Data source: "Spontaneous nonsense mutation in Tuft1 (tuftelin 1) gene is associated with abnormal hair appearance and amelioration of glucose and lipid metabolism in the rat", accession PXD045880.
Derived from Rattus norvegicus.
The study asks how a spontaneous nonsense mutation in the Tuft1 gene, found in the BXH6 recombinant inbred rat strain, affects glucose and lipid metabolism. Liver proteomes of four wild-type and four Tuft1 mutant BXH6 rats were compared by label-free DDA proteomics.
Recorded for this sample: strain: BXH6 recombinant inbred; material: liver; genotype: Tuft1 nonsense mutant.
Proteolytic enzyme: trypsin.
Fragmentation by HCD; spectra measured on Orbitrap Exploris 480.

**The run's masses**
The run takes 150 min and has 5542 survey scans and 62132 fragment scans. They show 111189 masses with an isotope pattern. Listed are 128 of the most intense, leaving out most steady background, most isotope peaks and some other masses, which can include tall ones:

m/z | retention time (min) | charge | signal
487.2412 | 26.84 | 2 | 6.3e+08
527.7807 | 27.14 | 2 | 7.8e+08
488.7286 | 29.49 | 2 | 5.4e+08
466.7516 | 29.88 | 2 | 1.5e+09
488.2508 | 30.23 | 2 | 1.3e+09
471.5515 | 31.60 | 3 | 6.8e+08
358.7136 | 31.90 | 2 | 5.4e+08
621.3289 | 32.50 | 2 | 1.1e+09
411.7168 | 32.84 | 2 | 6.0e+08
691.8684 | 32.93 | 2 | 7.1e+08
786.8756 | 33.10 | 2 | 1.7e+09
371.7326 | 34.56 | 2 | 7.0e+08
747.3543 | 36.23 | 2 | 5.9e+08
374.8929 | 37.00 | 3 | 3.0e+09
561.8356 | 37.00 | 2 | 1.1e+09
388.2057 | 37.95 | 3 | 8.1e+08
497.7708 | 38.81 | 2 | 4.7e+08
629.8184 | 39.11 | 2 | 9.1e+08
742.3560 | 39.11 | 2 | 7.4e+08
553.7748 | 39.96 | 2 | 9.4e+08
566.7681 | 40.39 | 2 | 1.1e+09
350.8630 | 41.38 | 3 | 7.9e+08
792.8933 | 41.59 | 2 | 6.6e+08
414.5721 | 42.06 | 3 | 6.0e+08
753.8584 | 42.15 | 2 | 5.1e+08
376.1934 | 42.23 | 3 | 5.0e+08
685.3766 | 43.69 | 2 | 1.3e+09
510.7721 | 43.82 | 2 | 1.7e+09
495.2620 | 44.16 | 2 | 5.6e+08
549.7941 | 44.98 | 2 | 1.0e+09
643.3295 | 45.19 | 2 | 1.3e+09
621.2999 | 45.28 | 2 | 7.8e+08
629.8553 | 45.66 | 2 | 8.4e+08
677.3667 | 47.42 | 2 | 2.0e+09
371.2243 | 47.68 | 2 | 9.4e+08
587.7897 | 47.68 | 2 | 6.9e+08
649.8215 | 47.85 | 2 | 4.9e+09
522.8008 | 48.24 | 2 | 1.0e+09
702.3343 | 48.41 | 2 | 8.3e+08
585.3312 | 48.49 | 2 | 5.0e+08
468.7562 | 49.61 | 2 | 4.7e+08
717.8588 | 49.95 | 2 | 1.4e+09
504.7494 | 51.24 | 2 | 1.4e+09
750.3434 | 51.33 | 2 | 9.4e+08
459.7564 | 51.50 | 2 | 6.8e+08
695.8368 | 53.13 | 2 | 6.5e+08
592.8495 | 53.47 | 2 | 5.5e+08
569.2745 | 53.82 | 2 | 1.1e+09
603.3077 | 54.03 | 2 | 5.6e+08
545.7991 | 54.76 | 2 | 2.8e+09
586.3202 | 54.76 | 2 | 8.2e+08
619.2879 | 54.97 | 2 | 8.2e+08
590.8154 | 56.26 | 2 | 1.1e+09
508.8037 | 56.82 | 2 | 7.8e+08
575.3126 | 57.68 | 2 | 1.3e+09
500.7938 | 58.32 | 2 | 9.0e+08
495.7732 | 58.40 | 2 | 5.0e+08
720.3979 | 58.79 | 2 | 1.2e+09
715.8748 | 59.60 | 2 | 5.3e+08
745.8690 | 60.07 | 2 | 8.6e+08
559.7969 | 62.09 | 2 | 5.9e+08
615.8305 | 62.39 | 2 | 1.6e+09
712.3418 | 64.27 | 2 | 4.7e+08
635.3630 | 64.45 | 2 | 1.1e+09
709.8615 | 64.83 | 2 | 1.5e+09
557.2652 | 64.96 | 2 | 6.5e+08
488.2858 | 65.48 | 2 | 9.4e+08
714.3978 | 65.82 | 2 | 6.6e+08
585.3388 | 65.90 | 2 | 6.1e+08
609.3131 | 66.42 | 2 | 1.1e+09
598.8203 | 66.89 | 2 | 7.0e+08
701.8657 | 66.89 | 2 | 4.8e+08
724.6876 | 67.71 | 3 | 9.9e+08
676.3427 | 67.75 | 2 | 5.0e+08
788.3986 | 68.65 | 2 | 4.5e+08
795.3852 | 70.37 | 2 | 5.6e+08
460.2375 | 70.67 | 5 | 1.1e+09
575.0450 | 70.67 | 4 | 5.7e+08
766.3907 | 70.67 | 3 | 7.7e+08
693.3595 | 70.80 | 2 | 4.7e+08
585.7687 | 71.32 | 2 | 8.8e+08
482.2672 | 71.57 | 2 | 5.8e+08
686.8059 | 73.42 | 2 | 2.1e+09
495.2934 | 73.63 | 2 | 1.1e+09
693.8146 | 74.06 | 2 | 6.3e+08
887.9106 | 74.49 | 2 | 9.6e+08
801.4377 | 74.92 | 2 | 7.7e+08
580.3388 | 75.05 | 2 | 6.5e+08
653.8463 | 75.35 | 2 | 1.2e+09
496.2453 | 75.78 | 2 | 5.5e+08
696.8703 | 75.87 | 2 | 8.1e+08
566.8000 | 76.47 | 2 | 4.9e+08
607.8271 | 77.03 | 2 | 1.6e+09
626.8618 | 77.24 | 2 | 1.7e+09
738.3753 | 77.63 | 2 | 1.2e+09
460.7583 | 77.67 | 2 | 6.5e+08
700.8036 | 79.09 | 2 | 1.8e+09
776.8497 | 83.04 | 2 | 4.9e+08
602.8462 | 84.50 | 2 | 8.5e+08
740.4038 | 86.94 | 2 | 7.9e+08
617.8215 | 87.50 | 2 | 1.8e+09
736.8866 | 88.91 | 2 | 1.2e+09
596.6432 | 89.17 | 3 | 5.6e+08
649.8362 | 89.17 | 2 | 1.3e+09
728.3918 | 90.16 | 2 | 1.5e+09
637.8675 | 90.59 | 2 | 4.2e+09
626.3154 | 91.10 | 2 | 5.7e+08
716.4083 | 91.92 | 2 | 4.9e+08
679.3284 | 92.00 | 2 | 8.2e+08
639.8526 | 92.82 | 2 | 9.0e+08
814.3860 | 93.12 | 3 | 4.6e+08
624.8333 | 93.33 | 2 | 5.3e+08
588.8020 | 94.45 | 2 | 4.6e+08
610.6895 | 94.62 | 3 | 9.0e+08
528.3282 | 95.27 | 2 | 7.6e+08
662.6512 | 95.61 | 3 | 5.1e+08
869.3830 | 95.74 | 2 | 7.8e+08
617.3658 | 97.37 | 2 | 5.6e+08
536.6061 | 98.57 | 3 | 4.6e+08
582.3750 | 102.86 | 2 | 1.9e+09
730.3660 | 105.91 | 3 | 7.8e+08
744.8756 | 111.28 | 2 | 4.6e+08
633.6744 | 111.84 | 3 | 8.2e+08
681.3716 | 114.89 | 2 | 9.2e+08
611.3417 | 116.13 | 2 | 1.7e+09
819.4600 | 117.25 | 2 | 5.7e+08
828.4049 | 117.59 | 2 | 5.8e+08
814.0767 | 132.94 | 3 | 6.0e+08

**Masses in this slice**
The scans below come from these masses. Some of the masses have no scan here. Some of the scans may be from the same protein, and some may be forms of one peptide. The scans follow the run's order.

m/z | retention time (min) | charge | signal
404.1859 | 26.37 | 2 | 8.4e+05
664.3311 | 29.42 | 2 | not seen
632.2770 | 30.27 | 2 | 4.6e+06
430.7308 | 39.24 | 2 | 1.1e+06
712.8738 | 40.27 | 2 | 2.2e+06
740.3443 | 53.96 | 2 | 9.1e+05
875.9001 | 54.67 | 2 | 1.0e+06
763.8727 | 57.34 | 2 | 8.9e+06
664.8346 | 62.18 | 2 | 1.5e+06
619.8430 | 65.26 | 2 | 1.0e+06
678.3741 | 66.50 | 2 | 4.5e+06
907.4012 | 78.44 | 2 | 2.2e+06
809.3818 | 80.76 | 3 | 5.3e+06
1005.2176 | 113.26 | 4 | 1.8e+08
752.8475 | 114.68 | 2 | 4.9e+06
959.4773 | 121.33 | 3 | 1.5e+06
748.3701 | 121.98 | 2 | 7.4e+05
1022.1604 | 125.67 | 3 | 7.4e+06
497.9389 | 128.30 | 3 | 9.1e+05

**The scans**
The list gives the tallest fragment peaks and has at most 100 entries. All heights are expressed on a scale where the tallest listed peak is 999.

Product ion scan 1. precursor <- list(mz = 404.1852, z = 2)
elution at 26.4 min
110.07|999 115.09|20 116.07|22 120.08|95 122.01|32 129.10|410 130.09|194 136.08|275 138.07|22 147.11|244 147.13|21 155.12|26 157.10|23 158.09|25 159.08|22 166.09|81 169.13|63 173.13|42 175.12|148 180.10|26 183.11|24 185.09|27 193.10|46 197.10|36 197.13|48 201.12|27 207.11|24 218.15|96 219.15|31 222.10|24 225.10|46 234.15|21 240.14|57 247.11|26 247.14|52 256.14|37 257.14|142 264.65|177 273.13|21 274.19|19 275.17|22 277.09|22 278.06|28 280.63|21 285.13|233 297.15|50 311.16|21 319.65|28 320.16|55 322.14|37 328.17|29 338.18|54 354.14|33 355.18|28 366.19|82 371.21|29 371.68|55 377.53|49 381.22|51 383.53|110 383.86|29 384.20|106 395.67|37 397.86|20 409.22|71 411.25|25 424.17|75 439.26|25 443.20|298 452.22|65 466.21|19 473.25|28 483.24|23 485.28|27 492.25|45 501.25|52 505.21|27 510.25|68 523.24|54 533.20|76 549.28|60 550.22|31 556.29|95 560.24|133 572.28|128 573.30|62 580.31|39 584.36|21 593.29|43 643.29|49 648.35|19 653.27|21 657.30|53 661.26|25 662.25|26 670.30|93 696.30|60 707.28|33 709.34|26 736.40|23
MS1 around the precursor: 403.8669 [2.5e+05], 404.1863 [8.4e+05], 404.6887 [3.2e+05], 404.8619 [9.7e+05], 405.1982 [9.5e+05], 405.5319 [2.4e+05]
Sequence: [Acetyl]-M[Oxidation]SQQGAK
Reliability: 90%
Protein: Cysteine-rich C-terminal 1 (Crct1, D3ZGI6)
Peak assignments: y(1)-H2O = 129.10, y(1) = 147.11, y(1)-NH3 = 130.09, y(2) = 218.15, b(4) = 533.20, precursor-NH3(2+) = 395.67, y(2)-NH3 = 201.12, a(4) = 505.21, b(6) = 661.26, b(2) = 277.09, y(3) = 275.17
Likely co-fragmented peptide: GRNDLM[Oxidation]EYAK/3 at m/z 404.86, with b(3) = 328.17, y(3) = 381.22, b(4) = 443.20, y(4) = 510.25, b(5) = 556.29

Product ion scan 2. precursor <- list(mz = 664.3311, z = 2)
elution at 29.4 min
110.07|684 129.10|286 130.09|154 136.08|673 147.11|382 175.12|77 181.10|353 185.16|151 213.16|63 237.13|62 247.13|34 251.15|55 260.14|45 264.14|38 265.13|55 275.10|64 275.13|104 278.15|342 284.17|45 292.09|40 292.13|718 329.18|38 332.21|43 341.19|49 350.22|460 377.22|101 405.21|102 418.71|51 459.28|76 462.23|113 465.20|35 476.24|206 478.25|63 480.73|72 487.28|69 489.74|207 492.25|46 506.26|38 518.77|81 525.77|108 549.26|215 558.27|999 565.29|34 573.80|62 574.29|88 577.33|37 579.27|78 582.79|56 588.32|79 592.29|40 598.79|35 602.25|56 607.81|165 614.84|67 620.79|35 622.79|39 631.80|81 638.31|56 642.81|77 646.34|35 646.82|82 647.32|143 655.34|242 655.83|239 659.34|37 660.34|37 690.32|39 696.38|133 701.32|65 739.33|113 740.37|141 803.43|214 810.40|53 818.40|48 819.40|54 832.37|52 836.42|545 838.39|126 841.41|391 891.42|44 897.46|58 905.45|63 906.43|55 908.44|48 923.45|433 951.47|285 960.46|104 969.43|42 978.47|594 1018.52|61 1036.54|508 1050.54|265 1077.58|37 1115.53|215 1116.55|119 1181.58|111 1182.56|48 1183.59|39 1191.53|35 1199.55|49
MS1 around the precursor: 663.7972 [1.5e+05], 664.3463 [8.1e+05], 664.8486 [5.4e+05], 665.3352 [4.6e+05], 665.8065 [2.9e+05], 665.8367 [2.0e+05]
Sequence: YQLSPFNHGHK
Reliability: 99%
Protein: Delta-1-pyrroline-5-carboxylate dehydrogenase, mitochondrial (Aldh4a1, P0C2X9)
Peak assignments: b(2) = 292.13, Imm-H = 110.07, Imm-Y = 136.08, y(7) = 836.42, y(9) = 1036.54, y(8) = 923.45, y(1) = 147.11, y(1)-H2O = 129.10, precursor-NH3(2+) = 655.83, y(1)-NH3 = 130.09, y(8)(2+) = 462.23, b(3) = 405.21, a(3) = 377.22, y(10)-NH3(2+) = 574.29, y(9)(2+) = 518.77, b(2)-NH3 = 275.10, y(4) = 478.25, y(8)-H2O = 905.45, y(10)-H2O(2+) = 573.80, y(9)-H2O = 1018.52, y(10)(2+) = 582.79, y(8)-NH3 = 906.43, y(7)-NH3 = 819.40, y(7)(2+) = 418.71, y(3) = 341.19, b(4) = 492.25, y(2) = 284.17, y(5) = 592.29, internal PFNHGH = 690.32, internal QLS = 329.18, a(2) = 264.14
Likely co-fragmented peptide: IVHHTSFEVMK/2 at m/z 664.35, with b(2) = 213.16, y(2) = 278.15, b(3) = 350.22, b(4) = 487.28, b(5) = 588.32, y(6) = 740.37, y(7) = 841.41, b(8) = 951.47, y(8) = 978.47, b(9) = 1050.54, y(9) = 1115.53, b(10) = 1181.58

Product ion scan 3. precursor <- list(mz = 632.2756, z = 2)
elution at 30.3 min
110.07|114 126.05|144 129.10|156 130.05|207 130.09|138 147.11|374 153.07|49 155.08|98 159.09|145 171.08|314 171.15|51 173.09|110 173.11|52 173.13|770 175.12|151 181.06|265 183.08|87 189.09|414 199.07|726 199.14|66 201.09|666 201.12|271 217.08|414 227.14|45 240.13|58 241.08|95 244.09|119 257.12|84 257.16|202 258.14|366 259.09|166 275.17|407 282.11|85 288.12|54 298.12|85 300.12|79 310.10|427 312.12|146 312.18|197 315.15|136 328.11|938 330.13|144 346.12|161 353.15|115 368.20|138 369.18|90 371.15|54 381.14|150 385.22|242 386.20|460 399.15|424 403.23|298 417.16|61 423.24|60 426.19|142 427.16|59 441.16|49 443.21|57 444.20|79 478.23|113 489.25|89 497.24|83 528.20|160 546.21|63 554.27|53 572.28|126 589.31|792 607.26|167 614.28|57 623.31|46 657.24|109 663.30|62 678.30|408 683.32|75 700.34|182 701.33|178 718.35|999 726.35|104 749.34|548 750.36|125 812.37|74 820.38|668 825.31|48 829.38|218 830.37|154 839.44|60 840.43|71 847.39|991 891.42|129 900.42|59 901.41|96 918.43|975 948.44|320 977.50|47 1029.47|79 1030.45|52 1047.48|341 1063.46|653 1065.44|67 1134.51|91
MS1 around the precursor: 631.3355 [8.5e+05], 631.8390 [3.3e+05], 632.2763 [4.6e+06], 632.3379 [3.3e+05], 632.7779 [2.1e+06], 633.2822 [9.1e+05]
Sequence: ESEAEEWQQK
Reliability: 90%
Protein: a variant or close relative of Radixin (Rdx, Q5PQK5)
Peak assignments: y(5) = 718.35, y(6) = 847.39, y(7) = 918.43, b(3)-H2O = 328.11, y(4) = 589.31, b(2)-H2O = 199.07, internal EA = 201.09, y(3)-NH3 = 386.20, b(4)-H2O = 399.15, a(2) = 189.09, b(2) = 217.08, y(2) = 275.17, y(1) = 147.11, y(2)-NH3 = 258.14, y(8) = 1047.48, y(3) = 403.23, y(3)-H2O = 385.22, y(6)-H2O = 829.38, y(2)-H2O = 257.16, y(5)-H2O = 700.34, y(5)-NH3 = 701.33, internal EE = 259.09, b(3) = 346.12, b(5)-H2O = 528.20, y(1)-H2O = 129.10, y(6)-NH3 = 830.37, internal EAE-H2O = 312.12, Imm-W = 159.09, internal EAE = 330.13, y(1)-NH3 = 130.09, internal WQ = 315.15, y(4)-NH3 = 572.28, internal EA-CO = 173.09, b(6)-H2O = 657.24, y(7)-NH3 = 901.41, internal EE-H2O = 241.08, y(9) = 1134.51, internal EA-H2O = 183.08, internal QQ = 257.12, y(8)-H2O = 1029.47, b(5) = 546.21, b(4) = 417.16, y(7)-H2O = 900.42, internal SEA = 288.12, y(8)-NH3 = 1030.45
Likely co-fragmented peptide: SLDGAAAAESTDR/2 at m/z 632.30, with y(1) = 175.12, b(2) = 201.12, y(4) = 478.23, y(5) = 607.26, y(6) = 678.30, y(7) = 749.34, y(8) = 820.38, y(9) = 891.42, y(10) = 948.44, y(11) = 1063.46

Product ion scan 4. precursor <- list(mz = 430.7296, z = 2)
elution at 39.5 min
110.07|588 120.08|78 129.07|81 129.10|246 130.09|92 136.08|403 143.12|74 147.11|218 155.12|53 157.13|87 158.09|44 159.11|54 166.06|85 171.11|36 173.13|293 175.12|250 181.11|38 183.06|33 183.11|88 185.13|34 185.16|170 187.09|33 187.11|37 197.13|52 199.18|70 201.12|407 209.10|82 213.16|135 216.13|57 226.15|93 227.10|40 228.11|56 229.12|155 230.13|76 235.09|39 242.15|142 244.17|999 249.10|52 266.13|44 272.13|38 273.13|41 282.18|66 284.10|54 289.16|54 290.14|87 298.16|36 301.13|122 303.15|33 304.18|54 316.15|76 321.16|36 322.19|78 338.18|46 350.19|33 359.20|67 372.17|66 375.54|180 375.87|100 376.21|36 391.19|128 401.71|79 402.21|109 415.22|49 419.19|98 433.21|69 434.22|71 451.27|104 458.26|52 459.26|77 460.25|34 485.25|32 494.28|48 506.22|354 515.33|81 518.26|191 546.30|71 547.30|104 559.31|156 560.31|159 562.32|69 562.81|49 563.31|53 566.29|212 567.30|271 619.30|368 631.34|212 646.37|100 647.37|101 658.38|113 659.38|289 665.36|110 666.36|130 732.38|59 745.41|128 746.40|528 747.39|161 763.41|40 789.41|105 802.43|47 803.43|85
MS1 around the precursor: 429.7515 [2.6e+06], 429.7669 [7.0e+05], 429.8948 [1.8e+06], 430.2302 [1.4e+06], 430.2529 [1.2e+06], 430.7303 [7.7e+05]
Sequence: AGLLDTDR
Reliability: 90%
Protein: Macrophage scavenger receptor 1 (Msr1, D3ZDS2)
Peak assignments: y(5) = 619.30, y(4) = 506.22, y(1) = 175.12, b(3) = 242.15, y(3) = 391.19, y(7) = 789.41, y(2) = 290.14, b(2) = 129.07, y(6) = 732.38, y(1)-NH3 = 158.09, y(2)-H2O = 272.13
Likely co-fragmented peptide: YHAIHVDIYR/3 at m/z 429.56, with b(2) = 301.13, y(2) = 338.18, b(3) = 372.17, y(3) = 451.27, b(4) = 485.25, y(4) = 566.29, y(5) = 665.36

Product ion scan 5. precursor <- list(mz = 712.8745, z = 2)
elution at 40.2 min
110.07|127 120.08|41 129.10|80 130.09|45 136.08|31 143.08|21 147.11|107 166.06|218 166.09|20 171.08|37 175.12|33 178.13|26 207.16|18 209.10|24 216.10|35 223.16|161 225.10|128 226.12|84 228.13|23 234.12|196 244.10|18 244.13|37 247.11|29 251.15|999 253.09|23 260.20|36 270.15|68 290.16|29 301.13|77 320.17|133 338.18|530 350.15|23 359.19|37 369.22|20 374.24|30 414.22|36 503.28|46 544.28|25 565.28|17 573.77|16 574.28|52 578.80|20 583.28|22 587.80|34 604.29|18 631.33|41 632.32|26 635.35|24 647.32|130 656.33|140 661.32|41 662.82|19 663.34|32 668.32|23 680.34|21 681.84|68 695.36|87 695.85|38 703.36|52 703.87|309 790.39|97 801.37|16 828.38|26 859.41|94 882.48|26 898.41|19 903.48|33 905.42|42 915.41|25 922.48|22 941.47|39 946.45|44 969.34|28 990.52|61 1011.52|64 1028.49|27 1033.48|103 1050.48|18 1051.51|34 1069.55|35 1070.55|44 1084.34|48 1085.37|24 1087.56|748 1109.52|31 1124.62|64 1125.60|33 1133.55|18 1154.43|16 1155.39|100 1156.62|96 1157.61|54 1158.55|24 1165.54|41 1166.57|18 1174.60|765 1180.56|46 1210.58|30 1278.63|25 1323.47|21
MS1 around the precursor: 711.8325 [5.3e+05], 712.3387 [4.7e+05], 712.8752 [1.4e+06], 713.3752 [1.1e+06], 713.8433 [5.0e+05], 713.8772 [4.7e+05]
Sequence: LHSPSLSAEENLK
Reliability: 99%
Protein: 6-pyruvoyl tetrahydrobiopterin synthase (Pts, P27213)
Peak assignments: b(2) = 251.15, y(11) = 1174.60, y(10) = 1087.56, b(3) = 338.18, precursor-H2O(2+) = 703.87, a(2) = 223.16, y(12)(2+) = 656.33, b(3)-H2O = 320.17, y(12)-H2O(2+) = 647.32, internal HS = 225.10, Imm-H = 110.07, y(1) = 147.11, y(7) = 790.39, y(1)-H2O = 129.10, y(9) = 990.52, y(6) = 703.36, b(11)-H2O(2+) = 574.28, y(4) = 503.28, y(1)-NH3 = 130.09, y(10)-NH3 = 1070.55, b(11) = 1165.54, internal SLSA = 359.19, y(2) = 260.20, y(10)-H2O = 1069.55, b(10) = 1051.51, y(11)(2+) = 587.80, y(8) = 903.48, y(3) = 374.24, y(5) = 632.32, b(12) = 1278.63, y(10)(2+) = 544.28, b(6) = 635.35, internal NL = 228.13, b(11)(2+) = 583.28, y(11)-H2O(2+) = 578.80

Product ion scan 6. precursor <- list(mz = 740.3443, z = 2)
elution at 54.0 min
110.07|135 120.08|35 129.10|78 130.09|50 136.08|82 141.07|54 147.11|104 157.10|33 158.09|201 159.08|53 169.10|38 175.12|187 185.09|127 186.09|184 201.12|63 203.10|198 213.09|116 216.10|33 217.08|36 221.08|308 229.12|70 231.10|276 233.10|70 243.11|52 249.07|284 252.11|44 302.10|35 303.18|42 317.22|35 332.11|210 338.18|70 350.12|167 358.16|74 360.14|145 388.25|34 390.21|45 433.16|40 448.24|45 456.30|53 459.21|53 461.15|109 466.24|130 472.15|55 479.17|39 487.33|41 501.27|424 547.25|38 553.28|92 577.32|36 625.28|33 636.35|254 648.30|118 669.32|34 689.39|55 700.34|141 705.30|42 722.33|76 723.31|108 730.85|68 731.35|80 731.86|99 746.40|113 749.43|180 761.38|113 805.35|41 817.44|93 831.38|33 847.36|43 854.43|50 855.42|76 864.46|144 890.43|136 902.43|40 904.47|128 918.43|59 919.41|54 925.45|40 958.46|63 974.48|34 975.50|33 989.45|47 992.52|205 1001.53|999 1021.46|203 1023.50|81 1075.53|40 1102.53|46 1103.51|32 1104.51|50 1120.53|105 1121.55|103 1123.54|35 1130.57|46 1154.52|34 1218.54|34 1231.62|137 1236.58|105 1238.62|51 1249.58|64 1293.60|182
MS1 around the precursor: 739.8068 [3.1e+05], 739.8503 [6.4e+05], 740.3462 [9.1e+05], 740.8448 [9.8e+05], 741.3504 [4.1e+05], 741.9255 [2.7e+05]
Sequence: TEEVMELTDEQR
Reliability: 90%
Protein: Ubiquitin carboxyl-terminal hydrolase 47 (Usp47, A0A8I6A571)
Peak assignments: b(2) = 231.10, y(8) = 1021.46, y(1)-NH3 = 158.09, a(2) = 203.10, y(1) = 175.12, b(3) = 360.14, y(7) = 890.43, y(5) = 648.30, b(2)-H2O = 213.09, y(6) = 761.38, y(9) = 1120.53, internal EEV = 358.16, y(10) = 1249.58, b(4) = 459.21, y(9)-H2O = 1102.53, y(2) = 303.18, y(4) = 547.25, y(10)(2+) = 625.28, y(9)-NH3 = 1103.51

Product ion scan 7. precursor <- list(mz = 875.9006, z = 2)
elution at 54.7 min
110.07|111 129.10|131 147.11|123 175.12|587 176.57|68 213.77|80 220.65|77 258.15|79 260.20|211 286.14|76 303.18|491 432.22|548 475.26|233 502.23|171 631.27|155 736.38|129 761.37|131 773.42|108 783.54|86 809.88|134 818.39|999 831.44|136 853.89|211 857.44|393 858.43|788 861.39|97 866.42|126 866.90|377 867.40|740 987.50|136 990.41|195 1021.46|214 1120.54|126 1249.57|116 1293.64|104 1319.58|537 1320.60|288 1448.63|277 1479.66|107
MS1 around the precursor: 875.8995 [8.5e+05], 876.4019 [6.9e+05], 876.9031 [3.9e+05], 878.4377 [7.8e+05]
Compared with scan 6, the neutral mass is about 271.11 Da heavier. Shared peaks include scan 6's y(1), y(2), y(6), y(8), y(9) and y(10). Moved by the same mass: scan 6's b(3) to 631.27 (b(5) here).
Sequence: DRTEEVMELTDEQR
Reliability: 99%
Protein: Ubiquitin carboxyl-terminal hydrolase 47 (Usp47, A0A8I6A571)
Peak assignments: y(13)(2+) = 818.39, precursor-NH3(2+) = 867.40, y(1) = 175.12, y(3) = 432.22, b(11) = 1319.58, y(2) = 303.18, precursor-H2O(2+) = 866.90, b(12) = 1448.63, y(8) = 1021.46, b(8) = 990.41, b(4) = 502.23, b(5) = 631.27, y(13)-NH3(2+) = 809.88, y(6) = 761.37, y(9) = 1120.54, y(10) = 1249.57, y(12) = 1479.66, internal RT = 258.15

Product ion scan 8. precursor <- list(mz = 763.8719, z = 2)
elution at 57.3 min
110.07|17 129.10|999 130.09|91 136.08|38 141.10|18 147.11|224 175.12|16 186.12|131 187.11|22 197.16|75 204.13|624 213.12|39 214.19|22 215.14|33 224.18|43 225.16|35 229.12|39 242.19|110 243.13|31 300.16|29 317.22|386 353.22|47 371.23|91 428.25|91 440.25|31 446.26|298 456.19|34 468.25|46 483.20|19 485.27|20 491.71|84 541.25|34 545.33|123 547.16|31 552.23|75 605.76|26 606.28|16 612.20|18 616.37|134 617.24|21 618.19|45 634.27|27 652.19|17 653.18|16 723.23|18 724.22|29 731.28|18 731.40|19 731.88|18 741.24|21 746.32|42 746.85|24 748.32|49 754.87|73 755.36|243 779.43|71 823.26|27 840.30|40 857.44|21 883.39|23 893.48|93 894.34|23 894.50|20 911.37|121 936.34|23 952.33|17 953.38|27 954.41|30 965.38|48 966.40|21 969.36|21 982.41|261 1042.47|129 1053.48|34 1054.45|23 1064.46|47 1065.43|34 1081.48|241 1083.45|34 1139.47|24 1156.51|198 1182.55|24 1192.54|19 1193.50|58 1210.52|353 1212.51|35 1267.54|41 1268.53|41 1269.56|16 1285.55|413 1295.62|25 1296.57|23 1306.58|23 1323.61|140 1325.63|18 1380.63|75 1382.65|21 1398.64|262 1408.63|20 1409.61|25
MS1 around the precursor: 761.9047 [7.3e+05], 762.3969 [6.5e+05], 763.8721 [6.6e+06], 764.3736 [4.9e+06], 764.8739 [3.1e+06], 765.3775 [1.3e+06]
Sequence: KLENC[Methylthio]NYAVELGK
Reliability: 50%
Other possibilities: KIENC[Methylthio]NYAVELGK (prob. 50%)
Protein: Plastin-3 (Pls3, Q63598)
Peak assignments (top candidate): y(1)-H2O = 129.10, y(2) = 204.13, y(11) = 1285.55, y(3) = 317.22, b(10) = 1210.52, y(4) = 446.26, y(12) = 1398.64, b(8) = 982.41, precursor-NH3(2+) = 755.36, b(9) = 1081.48, y(1) = 147.11, y(10) = 1156.51, b(11) = 1323.61, y(6) = 616.37, y(2)-H2O = 186.12, y(9) = 1042.47, y(5) = 545.33, b(7) = 911.37, b(2) = 242.19, y(8) = 893.48, b(3) = 371.23, y(4)-H2O = 428.25, y(1)-NH3 = 130.09, b(8)(2+) = 491.71, b(12) = 1380.63, precursor-H2O(2+) = 754.87, y(7) = 779.43, b(10)-NH3 = 1193.50, b(6) = 748.32, b(8)-NH3 = 965.38, b(3)-H2O = 353.22, b(9)-NH3 = 1064.46, b(4)-NH3 = 468.25, b(2)-H2O = 224.18, y(11)-NH3 = 1268.53, y(11)-H2O = 1267.54, internal VE = 229.12, Imm-Y = 136.08, b(2)-NH3 = 225.16, b(7)(2+) = 456.19, b(9)(2+) = 541.25, a(9) = 1053.48, internal LE-CO = 215.14, internal LE = 243.13, internal AVE = 300.16, b(5) = 634.27, b(10)(2+) = 605.76, b(7)-NH3 = 894.34, b(11)-NH3 = 1306.58, y(2)-NH3 = 187.11, a(2) = 214.19, b(5)-NH3 = 617.24, b(4) = 485.27, b(8)-NH3(2+) = 483.20, b(6)-NH3 = 731.28

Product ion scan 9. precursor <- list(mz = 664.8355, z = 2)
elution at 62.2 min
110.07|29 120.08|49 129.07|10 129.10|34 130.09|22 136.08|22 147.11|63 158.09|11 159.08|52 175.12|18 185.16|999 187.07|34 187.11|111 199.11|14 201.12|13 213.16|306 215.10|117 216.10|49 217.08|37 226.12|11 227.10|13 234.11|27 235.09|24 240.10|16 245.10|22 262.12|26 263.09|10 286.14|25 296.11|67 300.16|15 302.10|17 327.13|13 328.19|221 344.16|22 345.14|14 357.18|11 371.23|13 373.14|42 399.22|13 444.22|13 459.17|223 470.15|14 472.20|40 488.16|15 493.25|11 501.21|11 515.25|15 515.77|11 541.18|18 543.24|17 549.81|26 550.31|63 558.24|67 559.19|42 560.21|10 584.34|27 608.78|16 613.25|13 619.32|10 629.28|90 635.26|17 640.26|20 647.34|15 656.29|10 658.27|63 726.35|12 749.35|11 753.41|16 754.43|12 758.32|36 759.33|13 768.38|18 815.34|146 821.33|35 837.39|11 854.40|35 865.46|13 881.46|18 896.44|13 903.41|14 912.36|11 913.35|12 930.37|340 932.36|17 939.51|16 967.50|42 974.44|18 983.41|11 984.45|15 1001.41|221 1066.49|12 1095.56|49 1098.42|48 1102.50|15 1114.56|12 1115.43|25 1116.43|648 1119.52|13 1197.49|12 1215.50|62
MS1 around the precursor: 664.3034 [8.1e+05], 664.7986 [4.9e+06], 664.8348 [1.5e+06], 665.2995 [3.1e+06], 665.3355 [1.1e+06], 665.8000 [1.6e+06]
Sequence: DVLFQHGGIQQS
Reliability: 99%
Protein: Phosphopantothenoylcysteine decarboxylase (Ppcdc, A0A8I6A6H7)
Peak assignments: b(3) = 328.19, b(2) = 215.10, a(2) = 187.11, y(2)-H2O = 216.10, Imm-F = 120.08, b(10) = 1095.56, b(9) = 967.50, y(2)-NH3 = 217.08, Imm-H = 110.07, y(2) = 234.11, y(3)-H2O = 344.16, a(9) = 939.51, y(9)-NH3 = 984.45, y(10) = 1114.56, y(7) = 726.35, b(8)-NH3 = 837.39

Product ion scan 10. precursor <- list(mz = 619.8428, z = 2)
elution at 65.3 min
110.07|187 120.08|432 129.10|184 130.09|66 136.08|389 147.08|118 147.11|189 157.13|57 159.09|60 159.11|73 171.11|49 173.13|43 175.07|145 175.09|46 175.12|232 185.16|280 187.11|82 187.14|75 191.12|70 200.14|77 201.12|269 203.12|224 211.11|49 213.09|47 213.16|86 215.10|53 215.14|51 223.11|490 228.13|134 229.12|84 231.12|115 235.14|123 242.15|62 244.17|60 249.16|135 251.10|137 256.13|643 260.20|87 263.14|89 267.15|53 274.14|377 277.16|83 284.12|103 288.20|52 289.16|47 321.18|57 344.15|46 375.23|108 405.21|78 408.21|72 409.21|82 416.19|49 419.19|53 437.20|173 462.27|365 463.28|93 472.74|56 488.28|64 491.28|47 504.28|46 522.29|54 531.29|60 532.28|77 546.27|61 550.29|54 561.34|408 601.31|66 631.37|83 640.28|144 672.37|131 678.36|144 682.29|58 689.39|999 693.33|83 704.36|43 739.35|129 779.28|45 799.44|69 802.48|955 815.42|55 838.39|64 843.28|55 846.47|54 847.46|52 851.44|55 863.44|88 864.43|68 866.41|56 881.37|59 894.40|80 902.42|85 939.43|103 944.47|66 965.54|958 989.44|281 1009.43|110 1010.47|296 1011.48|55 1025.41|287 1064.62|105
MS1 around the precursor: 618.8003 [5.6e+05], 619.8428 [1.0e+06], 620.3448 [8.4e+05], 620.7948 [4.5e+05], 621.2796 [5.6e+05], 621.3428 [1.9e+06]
Sequence: SSVYLQVSSLR
Reliability: 99%
Protein: Ig-like domain-containing protein (A0ABK0LEA9)
Peak assignments: y(6) = 689.39, y(8) = 965.54, y(7) = 802.48, b(3)-H2O = 256.13, y(5) = 561.34, Imm-Y = 136.08, b(3) = 274.14, y(4) = 462.27, internal SL = 201.12, y(1) = 175.12, b(4) = 437.20, b(2) = 175.07, internal YL-CO = 249.16, internal QV = 228.13, y(6)-NH3 = 672.37, internal VY-CO = 235.14, a(2) = 147.08, y(3) = 375.23, y(9) = 1064.62, internal VY = 263.14, internal YL = 277.16, a(4) = 409.21, internal SV = 187.11, internal YLQ = 405.21, b(5)-H2O = 532.28, internal QV-CO = 200.14, internal SV-CO = 159.11, internal LQ = 242.15, b(5) = 550.29, a(5) = 522.29, b(4)-H2O = 419.19, y(2) = 288.20, internal VYLQ = 504.28, internal SL-CO = 173.13
Likely co-fragmented peptide: MVATGVC[Methylthio]GTDIK/2 at m/z 620.79, with y(1) = 147.11, b(2) = 231.12, y(2) = 260.20, y(6) = 682.29, y(8) = 838.39, y(9) = 939.43, y(10) = 1010.47

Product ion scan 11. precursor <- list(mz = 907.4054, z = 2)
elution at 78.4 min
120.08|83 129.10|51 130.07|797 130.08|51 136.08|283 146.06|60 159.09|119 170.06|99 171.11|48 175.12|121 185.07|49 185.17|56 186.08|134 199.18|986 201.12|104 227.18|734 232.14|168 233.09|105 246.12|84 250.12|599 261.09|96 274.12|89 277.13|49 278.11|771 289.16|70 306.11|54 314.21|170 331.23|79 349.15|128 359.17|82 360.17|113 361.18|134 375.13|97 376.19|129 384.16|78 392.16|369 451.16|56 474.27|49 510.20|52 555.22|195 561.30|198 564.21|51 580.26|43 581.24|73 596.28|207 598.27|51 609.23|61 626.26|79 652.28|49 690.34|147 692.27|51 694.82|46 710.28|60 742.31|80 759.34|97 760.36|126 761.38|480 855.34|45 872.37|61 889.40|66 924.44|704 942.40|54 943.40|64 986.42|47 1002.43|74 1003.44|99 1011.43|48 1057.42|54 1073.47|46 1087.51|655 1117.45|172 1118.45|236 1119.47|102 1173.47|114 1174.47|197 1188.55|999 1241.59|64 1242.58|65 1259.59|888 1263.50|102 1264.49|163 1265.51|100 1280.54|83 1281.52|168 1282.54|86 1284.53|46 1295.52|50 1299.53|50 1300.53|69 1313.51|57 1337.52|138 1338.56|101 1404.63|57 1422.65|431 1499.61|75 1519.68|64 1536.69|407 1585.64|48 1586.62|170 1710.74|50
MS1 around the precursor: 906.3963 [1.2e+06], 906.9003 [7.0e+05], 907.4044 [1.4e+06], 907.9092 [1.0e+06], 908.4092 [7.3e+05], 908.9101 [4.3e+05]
Sequence: NYNYATYYAESLEGR
Reliability: 99%
Protein: Ig-like domain-containing protein (A0ABK0LEA9)
Peak assignments: y(10) = 1188.55, y(11) = 1259.59, b(2) = 278.11, y(8) = 924.44, y(9) = 1087.51, a(2) = 250.12, y(7) = 761.38, y(12) = 1422.65, y(13) = 1536.69, b(3) = 392.16, Imm-Y = 136.08, y(5) = 561.30, b(4) = 555.22, y(2) = 232.14, y(6) = 690.34, y(3) = 361.18, internal NYA = 349.15, y(1) = 175.12, internal SL = 201.12, b(3)-NH3 = 375.13, b(2)-NH3 = 261.09, b(5) = 626.26, y(11)-H2O = 1241.59, b(5)-NH3 = 609.23, b(6)-NH3 = 710.28, y(4) = 474.27

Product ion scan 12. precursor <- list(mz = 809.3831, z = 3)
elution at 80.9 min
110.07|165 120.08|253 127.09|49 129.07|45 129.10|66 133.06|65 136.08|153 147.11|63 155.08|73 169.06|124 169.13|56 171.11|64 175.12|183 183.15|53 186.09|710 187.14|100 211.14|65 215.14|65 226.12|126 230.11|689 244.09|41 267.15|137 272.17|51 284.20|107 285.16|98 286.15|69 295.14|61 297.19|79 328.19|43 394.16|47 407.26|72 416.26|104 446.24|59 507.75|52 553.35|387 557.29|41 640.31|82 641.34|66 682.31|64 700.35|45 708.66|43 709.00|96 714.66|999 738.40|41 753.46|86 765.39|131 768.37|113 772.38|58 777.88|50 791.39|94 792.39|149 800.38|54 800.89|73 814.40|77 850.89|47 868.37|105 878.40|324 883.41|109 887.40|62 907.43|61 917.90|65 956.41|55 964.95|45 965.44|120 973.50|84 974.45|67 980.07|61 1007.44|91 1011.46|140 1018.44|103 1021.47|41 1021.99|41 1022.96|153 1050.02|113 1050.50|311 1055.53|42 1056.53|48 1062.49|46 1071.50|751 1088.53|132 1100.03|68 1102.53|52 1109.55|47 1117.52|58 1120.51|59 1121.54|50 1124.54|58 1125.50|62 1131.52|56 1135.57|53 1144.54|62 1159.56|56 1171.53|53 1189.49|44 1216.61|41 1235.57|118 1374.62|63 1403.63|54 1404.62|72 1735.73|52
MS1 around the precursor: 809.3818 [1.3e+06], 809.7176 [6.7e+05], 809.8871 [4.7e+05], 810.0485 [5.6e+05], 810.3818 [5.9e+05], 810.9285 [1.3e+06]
Sequence: GQVPPLVTTEC[Methylthio]MIQDQGHSSPR
Reliability: 99%
Protein: SEC24 homolog D, COPII coat complex component (ENSRNOG00000070921, A0A8I6AII2)
Peak assignments: y(19)(3+) = 714.66, y(19)(2+) = 1071.50, b(2) = 186.09, y(1) = 175.12, Imm-H = 110.07, y(18)(2+) = 1022.96, y(9) = 1011.46, b(3)-H2O = 267.15, b(2)-NH3 = 169.06, y(17)-H2O(2+) = 965.44, y(7) = 768.37, y(8) = 883.41, y(15)(2+) = 868.37, b(3) = 285.16, y(6) = 640.31, internal VPPL = 407.26, y(17)(2+) = 974.45, y(16)(2+) = 917.90, y(4) = 446.24, y(10) = 1124.54, b(21)-H2O(2+) = 1117.52, b(11) = 1171.53, y(15) = 1735.73, y(2) = 272.17, y(19)-H2O(2+) = 1062.49

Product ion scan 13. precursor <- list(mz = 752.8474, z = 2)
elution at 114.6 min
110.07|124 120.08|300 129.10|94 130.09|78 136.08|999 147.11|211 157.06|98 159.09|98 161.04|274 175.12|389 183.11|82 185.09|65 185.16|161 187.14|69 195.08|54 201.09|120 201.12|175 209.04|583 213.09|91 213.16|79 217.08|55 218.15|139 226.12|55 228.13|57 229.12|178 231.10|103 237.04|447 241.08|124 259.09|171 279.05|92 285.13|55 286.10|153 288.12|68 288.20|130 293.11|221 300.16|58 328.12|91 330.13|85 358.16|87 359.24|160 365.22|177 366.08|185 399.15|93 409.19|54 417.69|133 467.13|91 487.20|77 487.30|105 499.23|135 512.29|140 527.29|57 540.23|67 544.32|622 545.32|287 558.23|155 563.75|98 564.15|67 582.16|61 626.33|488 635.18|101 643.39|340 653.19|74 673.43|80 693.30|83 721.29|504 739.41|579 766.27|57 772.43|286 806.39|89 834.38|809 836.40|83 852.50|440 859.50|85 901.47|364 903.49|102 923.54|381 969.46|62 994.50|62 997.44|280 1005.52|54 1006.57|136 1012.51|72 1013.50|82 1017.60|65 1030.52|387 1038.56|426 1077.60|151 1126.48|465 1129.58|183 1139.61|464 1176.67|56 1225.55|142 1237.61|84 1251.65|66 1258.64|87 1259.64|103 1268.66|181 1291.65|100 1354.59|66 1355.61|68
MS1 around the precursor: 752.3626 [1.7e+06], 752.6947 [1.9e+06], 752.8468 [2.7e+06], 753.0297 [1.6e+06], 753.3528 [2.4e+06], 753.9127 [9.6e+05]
Sequence: SC[Methylthio]ETDALINFFAK
Reliability: 99%
Protein: SEC24 homolog D, COPII coat complex component (ENSRNOG00000070921, A0A8I6AII2)
Peak assignments: a(2) = 209.04, y(6) = 739.41, y(5) = 626.33, y(10) = 1139.61, b(2) = 237.04, y(7) = 852.50, y(9) = 1038.56, y(8) = 923.54, Imm-F = 120.08, y(1) = 147.11, b(3) = 366.08, y(11) = 1268.66, y(3) = 365.22, y(2)-NH3 = 201.12, y(4) = 512.29, y(2) = 218.15, b(6)-H2O = 635.18, y(1)-H2O = 129.10, b(4) = 467.13, y(1)-NH3 = 130.09, b(6) = 653.19, internal TDA = 288.12, b(5)-H2O = 564.15, b(5) = 582.16, internal DAL = 300.16, b(7) = 766.27, internal NFF = 409.19

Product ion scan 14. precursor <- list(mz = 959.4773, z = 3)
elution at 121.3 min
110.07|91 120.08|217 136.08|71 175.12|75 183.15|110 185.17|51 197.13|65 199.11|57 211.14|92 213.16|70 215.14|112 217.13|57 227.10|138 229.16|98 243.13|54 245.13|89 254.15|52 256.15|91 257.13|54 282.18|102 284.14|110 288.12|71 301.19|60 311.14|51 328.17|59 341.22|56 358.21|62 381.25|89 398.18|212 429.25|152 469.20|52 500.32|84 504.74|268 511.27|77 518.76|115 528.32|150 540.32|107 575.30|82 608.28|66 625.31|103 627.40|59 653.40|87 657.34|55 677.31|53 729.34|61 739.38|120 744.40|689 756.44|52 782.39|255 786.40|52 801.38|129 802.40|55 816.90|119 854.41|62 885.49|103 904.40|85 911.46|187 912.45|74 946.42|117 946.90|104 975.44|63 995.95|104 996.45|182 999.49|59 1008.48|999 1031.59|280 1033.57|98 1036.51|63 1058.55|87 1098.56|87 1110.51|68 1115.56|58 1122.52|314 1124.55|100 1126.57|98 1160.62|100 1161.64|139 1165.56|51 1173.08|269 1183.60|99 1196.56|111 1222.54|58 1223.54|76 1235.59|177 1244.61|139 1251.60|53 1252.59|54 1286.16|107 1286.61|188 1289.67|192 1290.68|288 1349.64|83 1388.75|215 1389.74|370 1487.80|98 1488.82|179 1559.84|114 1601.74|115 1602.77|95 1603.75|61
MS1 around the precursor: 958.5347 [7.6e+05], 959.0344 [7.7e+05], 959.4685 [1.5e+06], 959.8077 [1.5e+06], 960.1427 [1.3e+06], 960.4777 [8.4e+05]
Sequence: VLQQALEEFGEPWNLNPGDGAFYGPK
Reliability: 90%
Protein: Threonine--tRNA ligase, mitochondrial (Tars2, Q68FW7)
Peak assignments: y(10) = 1008.48, y(11) = 1122.52, y(10)(2+) = 504.74, Imm-F = 120.08, internal PWN = 398.18, y(12) = 1235.59, b(11) = 1244.61, y(7) = 739.38, y(15)(2+) = 816.90, b(5) = 540.32, internal PWNLN = 625.31, b(9) = 1058.55, b(6) = 653.40, b(10)-NH3 = 1098.56, y(13) = 1349.64, internal PWNL = 511.27, Imm-Y = 136.08, b(2) = 213.16, y(8) = 854.41, y(3) = 301.19, b(10) = 1115.56, b(3) = 341.22, a(2) = 185.17

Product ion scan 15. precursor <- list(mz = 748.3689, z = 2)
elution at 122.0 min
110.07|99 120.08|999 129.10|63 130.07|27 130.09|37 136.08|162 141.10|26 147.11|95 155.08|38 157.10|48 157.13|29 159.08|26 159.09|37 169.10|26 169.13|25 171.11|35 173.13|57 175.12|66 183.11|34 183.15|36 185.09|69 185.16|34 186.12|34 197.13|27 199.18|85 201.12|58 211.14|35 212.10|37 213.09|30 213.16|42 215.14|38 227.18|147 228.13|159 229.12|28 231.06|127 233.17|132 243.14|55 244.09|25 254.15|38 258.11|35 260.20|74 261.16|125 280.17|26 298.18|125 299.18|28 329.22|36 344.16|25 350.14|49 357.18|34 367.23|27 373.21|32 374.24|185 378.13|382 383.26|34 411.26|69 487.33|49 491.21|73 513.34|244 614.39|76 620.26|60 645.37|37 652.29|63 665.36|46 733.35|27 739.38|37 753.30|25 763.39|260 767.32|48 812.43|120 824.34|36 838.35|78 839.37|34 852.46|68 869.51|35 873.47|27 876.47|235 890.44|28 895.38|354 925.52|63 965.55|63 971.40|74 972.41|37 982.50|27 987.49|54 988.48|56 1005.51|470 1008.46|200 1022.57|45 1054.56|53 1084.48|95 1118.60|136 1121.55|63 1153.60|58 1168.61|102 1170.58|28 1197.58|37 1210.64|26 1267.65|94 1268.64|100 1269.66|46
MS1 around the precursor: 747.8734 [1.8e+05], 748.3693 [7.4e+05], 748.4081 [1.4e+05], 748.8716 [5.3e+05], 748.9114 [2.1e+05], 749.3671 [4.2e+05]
Sequence: DDFIELC[Methylthio]TPGVIK
Reliability: 99%
Protein: Glucocorticoid receptor (Nr3c1, P06536)
Peak assignments: Imm-F = 120.08, y(9) = 1005.51, b(3) = 378.13, y(7) = 763.39, y(5) = 513.34, y(8) = 876.47, y(10) = 1118.60, internal FI-CO = 233.17, b(2) = 231.06, internal FI = 261.16, y(1) = 147.11, y(6) = 614.39, y(2) = 260.20, b(4) = 491.21, y(1)-H2O = 129.10, b(5) = 620.26, y(9)-NH3 = 988.48, internal IE = 243.14, y(9)-H2O = 987.49, a(3) = 350.14, internal GV = 157.10, internal VI = 213.16, internal PGV = 254.15, internal PG = 155.08, internal IE-CO = 215.14, y(1)-NH3 = 130.09, internal VI-CO = 185.16, b(6) = 733.35, internal PGVI = 367.23
Likely co-fragmented peptide: INVNEIFYDLVR/2 at m/z 747.91, with y(1) = 175.12, b(2) = 228.13, y(5) = 665.36, y(6) = 812.43, y(7) = 925.52, y(8) = 1054.56

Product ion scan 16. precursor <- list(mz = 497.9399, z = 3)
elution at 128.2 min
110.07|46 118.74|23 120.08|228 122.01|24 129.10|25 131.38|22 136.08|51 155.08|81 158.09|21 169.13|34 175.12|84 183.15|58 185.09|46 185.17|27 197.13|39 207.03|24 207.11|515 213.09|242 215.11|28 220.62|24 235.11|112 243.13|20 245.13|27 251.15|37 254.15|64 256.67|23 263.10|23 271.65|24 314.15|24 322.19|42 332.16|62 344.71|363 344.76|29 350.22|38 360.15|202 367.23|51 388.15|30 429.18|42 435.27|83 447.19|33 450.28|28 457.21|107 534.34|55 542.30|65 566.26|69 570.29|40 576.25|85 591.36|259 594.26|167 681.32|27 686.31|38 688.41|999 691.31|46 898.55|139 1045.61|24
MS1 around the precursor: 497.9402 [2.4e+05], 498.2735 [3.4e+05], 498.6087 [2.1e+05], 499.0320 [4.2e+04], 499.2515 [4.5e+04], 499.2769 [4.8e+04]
Sequence: SFPDFPIPGVLFR
Reliability: 99%
Protein: Adenine phosphoribosyltransferase (Aprt, P36972)
Peak assignments: y(6) = 688.41, a(2) = 207.11, y(6)(2+) = 344.71, y(5) = 591.36, internal PD = 213.09, Imm-F = 120.08, internal FPD = 360.15, b(5) = 594.26, y(8) = 898.55, b(2) = 235.11, internal PDFP = 457.21, b(5)-H2O = 576.25, y(1) = 175.12, y(3) = 435.27, internal PG = 155.08, a(5) = 566.26, internal PGV = 254.15, b(3) = 332.16, y(4) = 534.34, internal IPGV = 367.23, b(6) = 691.31, internal PD-CO = 185.09, b(4)-H2O = 429.18, y(2) = 322.19, internal PDFPI = 570.29, b(4) = 447.19, internal FP = 245.13, y(9) = 1045.61, b(3)-H2O = 314.15, internal DF = 263.10, y(1)-NH3 = 158.09

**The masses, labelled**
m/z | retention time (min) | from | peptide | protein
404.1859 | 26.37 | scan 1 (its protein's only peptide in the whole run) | [Acetyl]-M[Oxidation]SQQGAK | Crct1 (rests on one peptide)
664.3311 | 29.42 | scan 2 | YQLSPFNHGHK | Aldh4a1
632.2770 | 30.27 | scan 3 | ESEAEEWQQK | a variant or close relative of Rdx
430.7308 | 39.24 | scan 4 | AGLLDTDR | Msr1
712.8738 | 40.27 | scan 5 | LHSPSLSAEENLK | Pts
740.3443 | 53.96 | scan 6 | TEEVMELTDEQR | Usp47
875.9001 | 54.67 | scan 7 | DRTEEVMELTDEQR | Usp47
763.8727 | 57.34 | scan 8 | KLENC[Methylthio]NYAVELGK (I or L uncertain) | Pls3
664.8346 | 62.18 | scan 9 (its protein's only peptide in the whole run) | DVLFQHGGIQQS | Ppcdc (rests on one peptide)
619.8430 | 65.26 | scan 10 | SSVYLQVSSLR | Ig-like domain-containing protein (A0ABK0LEA9)
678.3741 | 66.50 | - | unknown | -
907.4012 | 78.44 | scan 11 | NYNYATYYAESLEGR | Ig-like domain-containing protein (A0ABK0LEA9)
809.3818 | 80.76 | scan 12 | GQVPPLVTTEC[Methylthio]MIQDQGHSSPR | SEC24 homolog D, COPII coat complex component (A0A8I6AII2)
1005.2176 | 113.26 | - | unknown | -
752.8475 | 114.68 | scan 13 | SC[Methylthio]ETDALINFFAK | SEC24 homolog D, COPII coat complex component (A0A8I6AII2)
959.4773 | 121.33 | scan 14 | VLQQALEEFGEPWNLNPGDGAFYGPK | Tars2
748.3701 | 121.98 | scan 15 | DDFIELC[Methylthio]TPGVIK | Nr3c1
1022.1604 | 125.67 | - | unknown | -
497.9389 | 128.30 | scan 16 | SFPDFPIPGVLFR | Aprt

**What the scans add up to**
- Scans 6 and 7: 2 peptides of Ubiquitin carboxyl-terminal hydrolase 47 (Usp47, A0A8I6A571). These scans cover residues 1339-1352 of its 1395 residues.
- Scans 10 and 11: 2 peptides of Ig-like domain-containing protein (A0ABK0LEA9). These scans cover residues 55-69 and 79-89 of its 115 residues.
- Scans 12 and 13: 2 peptides of SEC24 homolog D, COPII coat complex component (ENSRNOG00000070921, A0A8I6AII2). These scans cover residues 309-330 and 799-811 of its 1052 residues.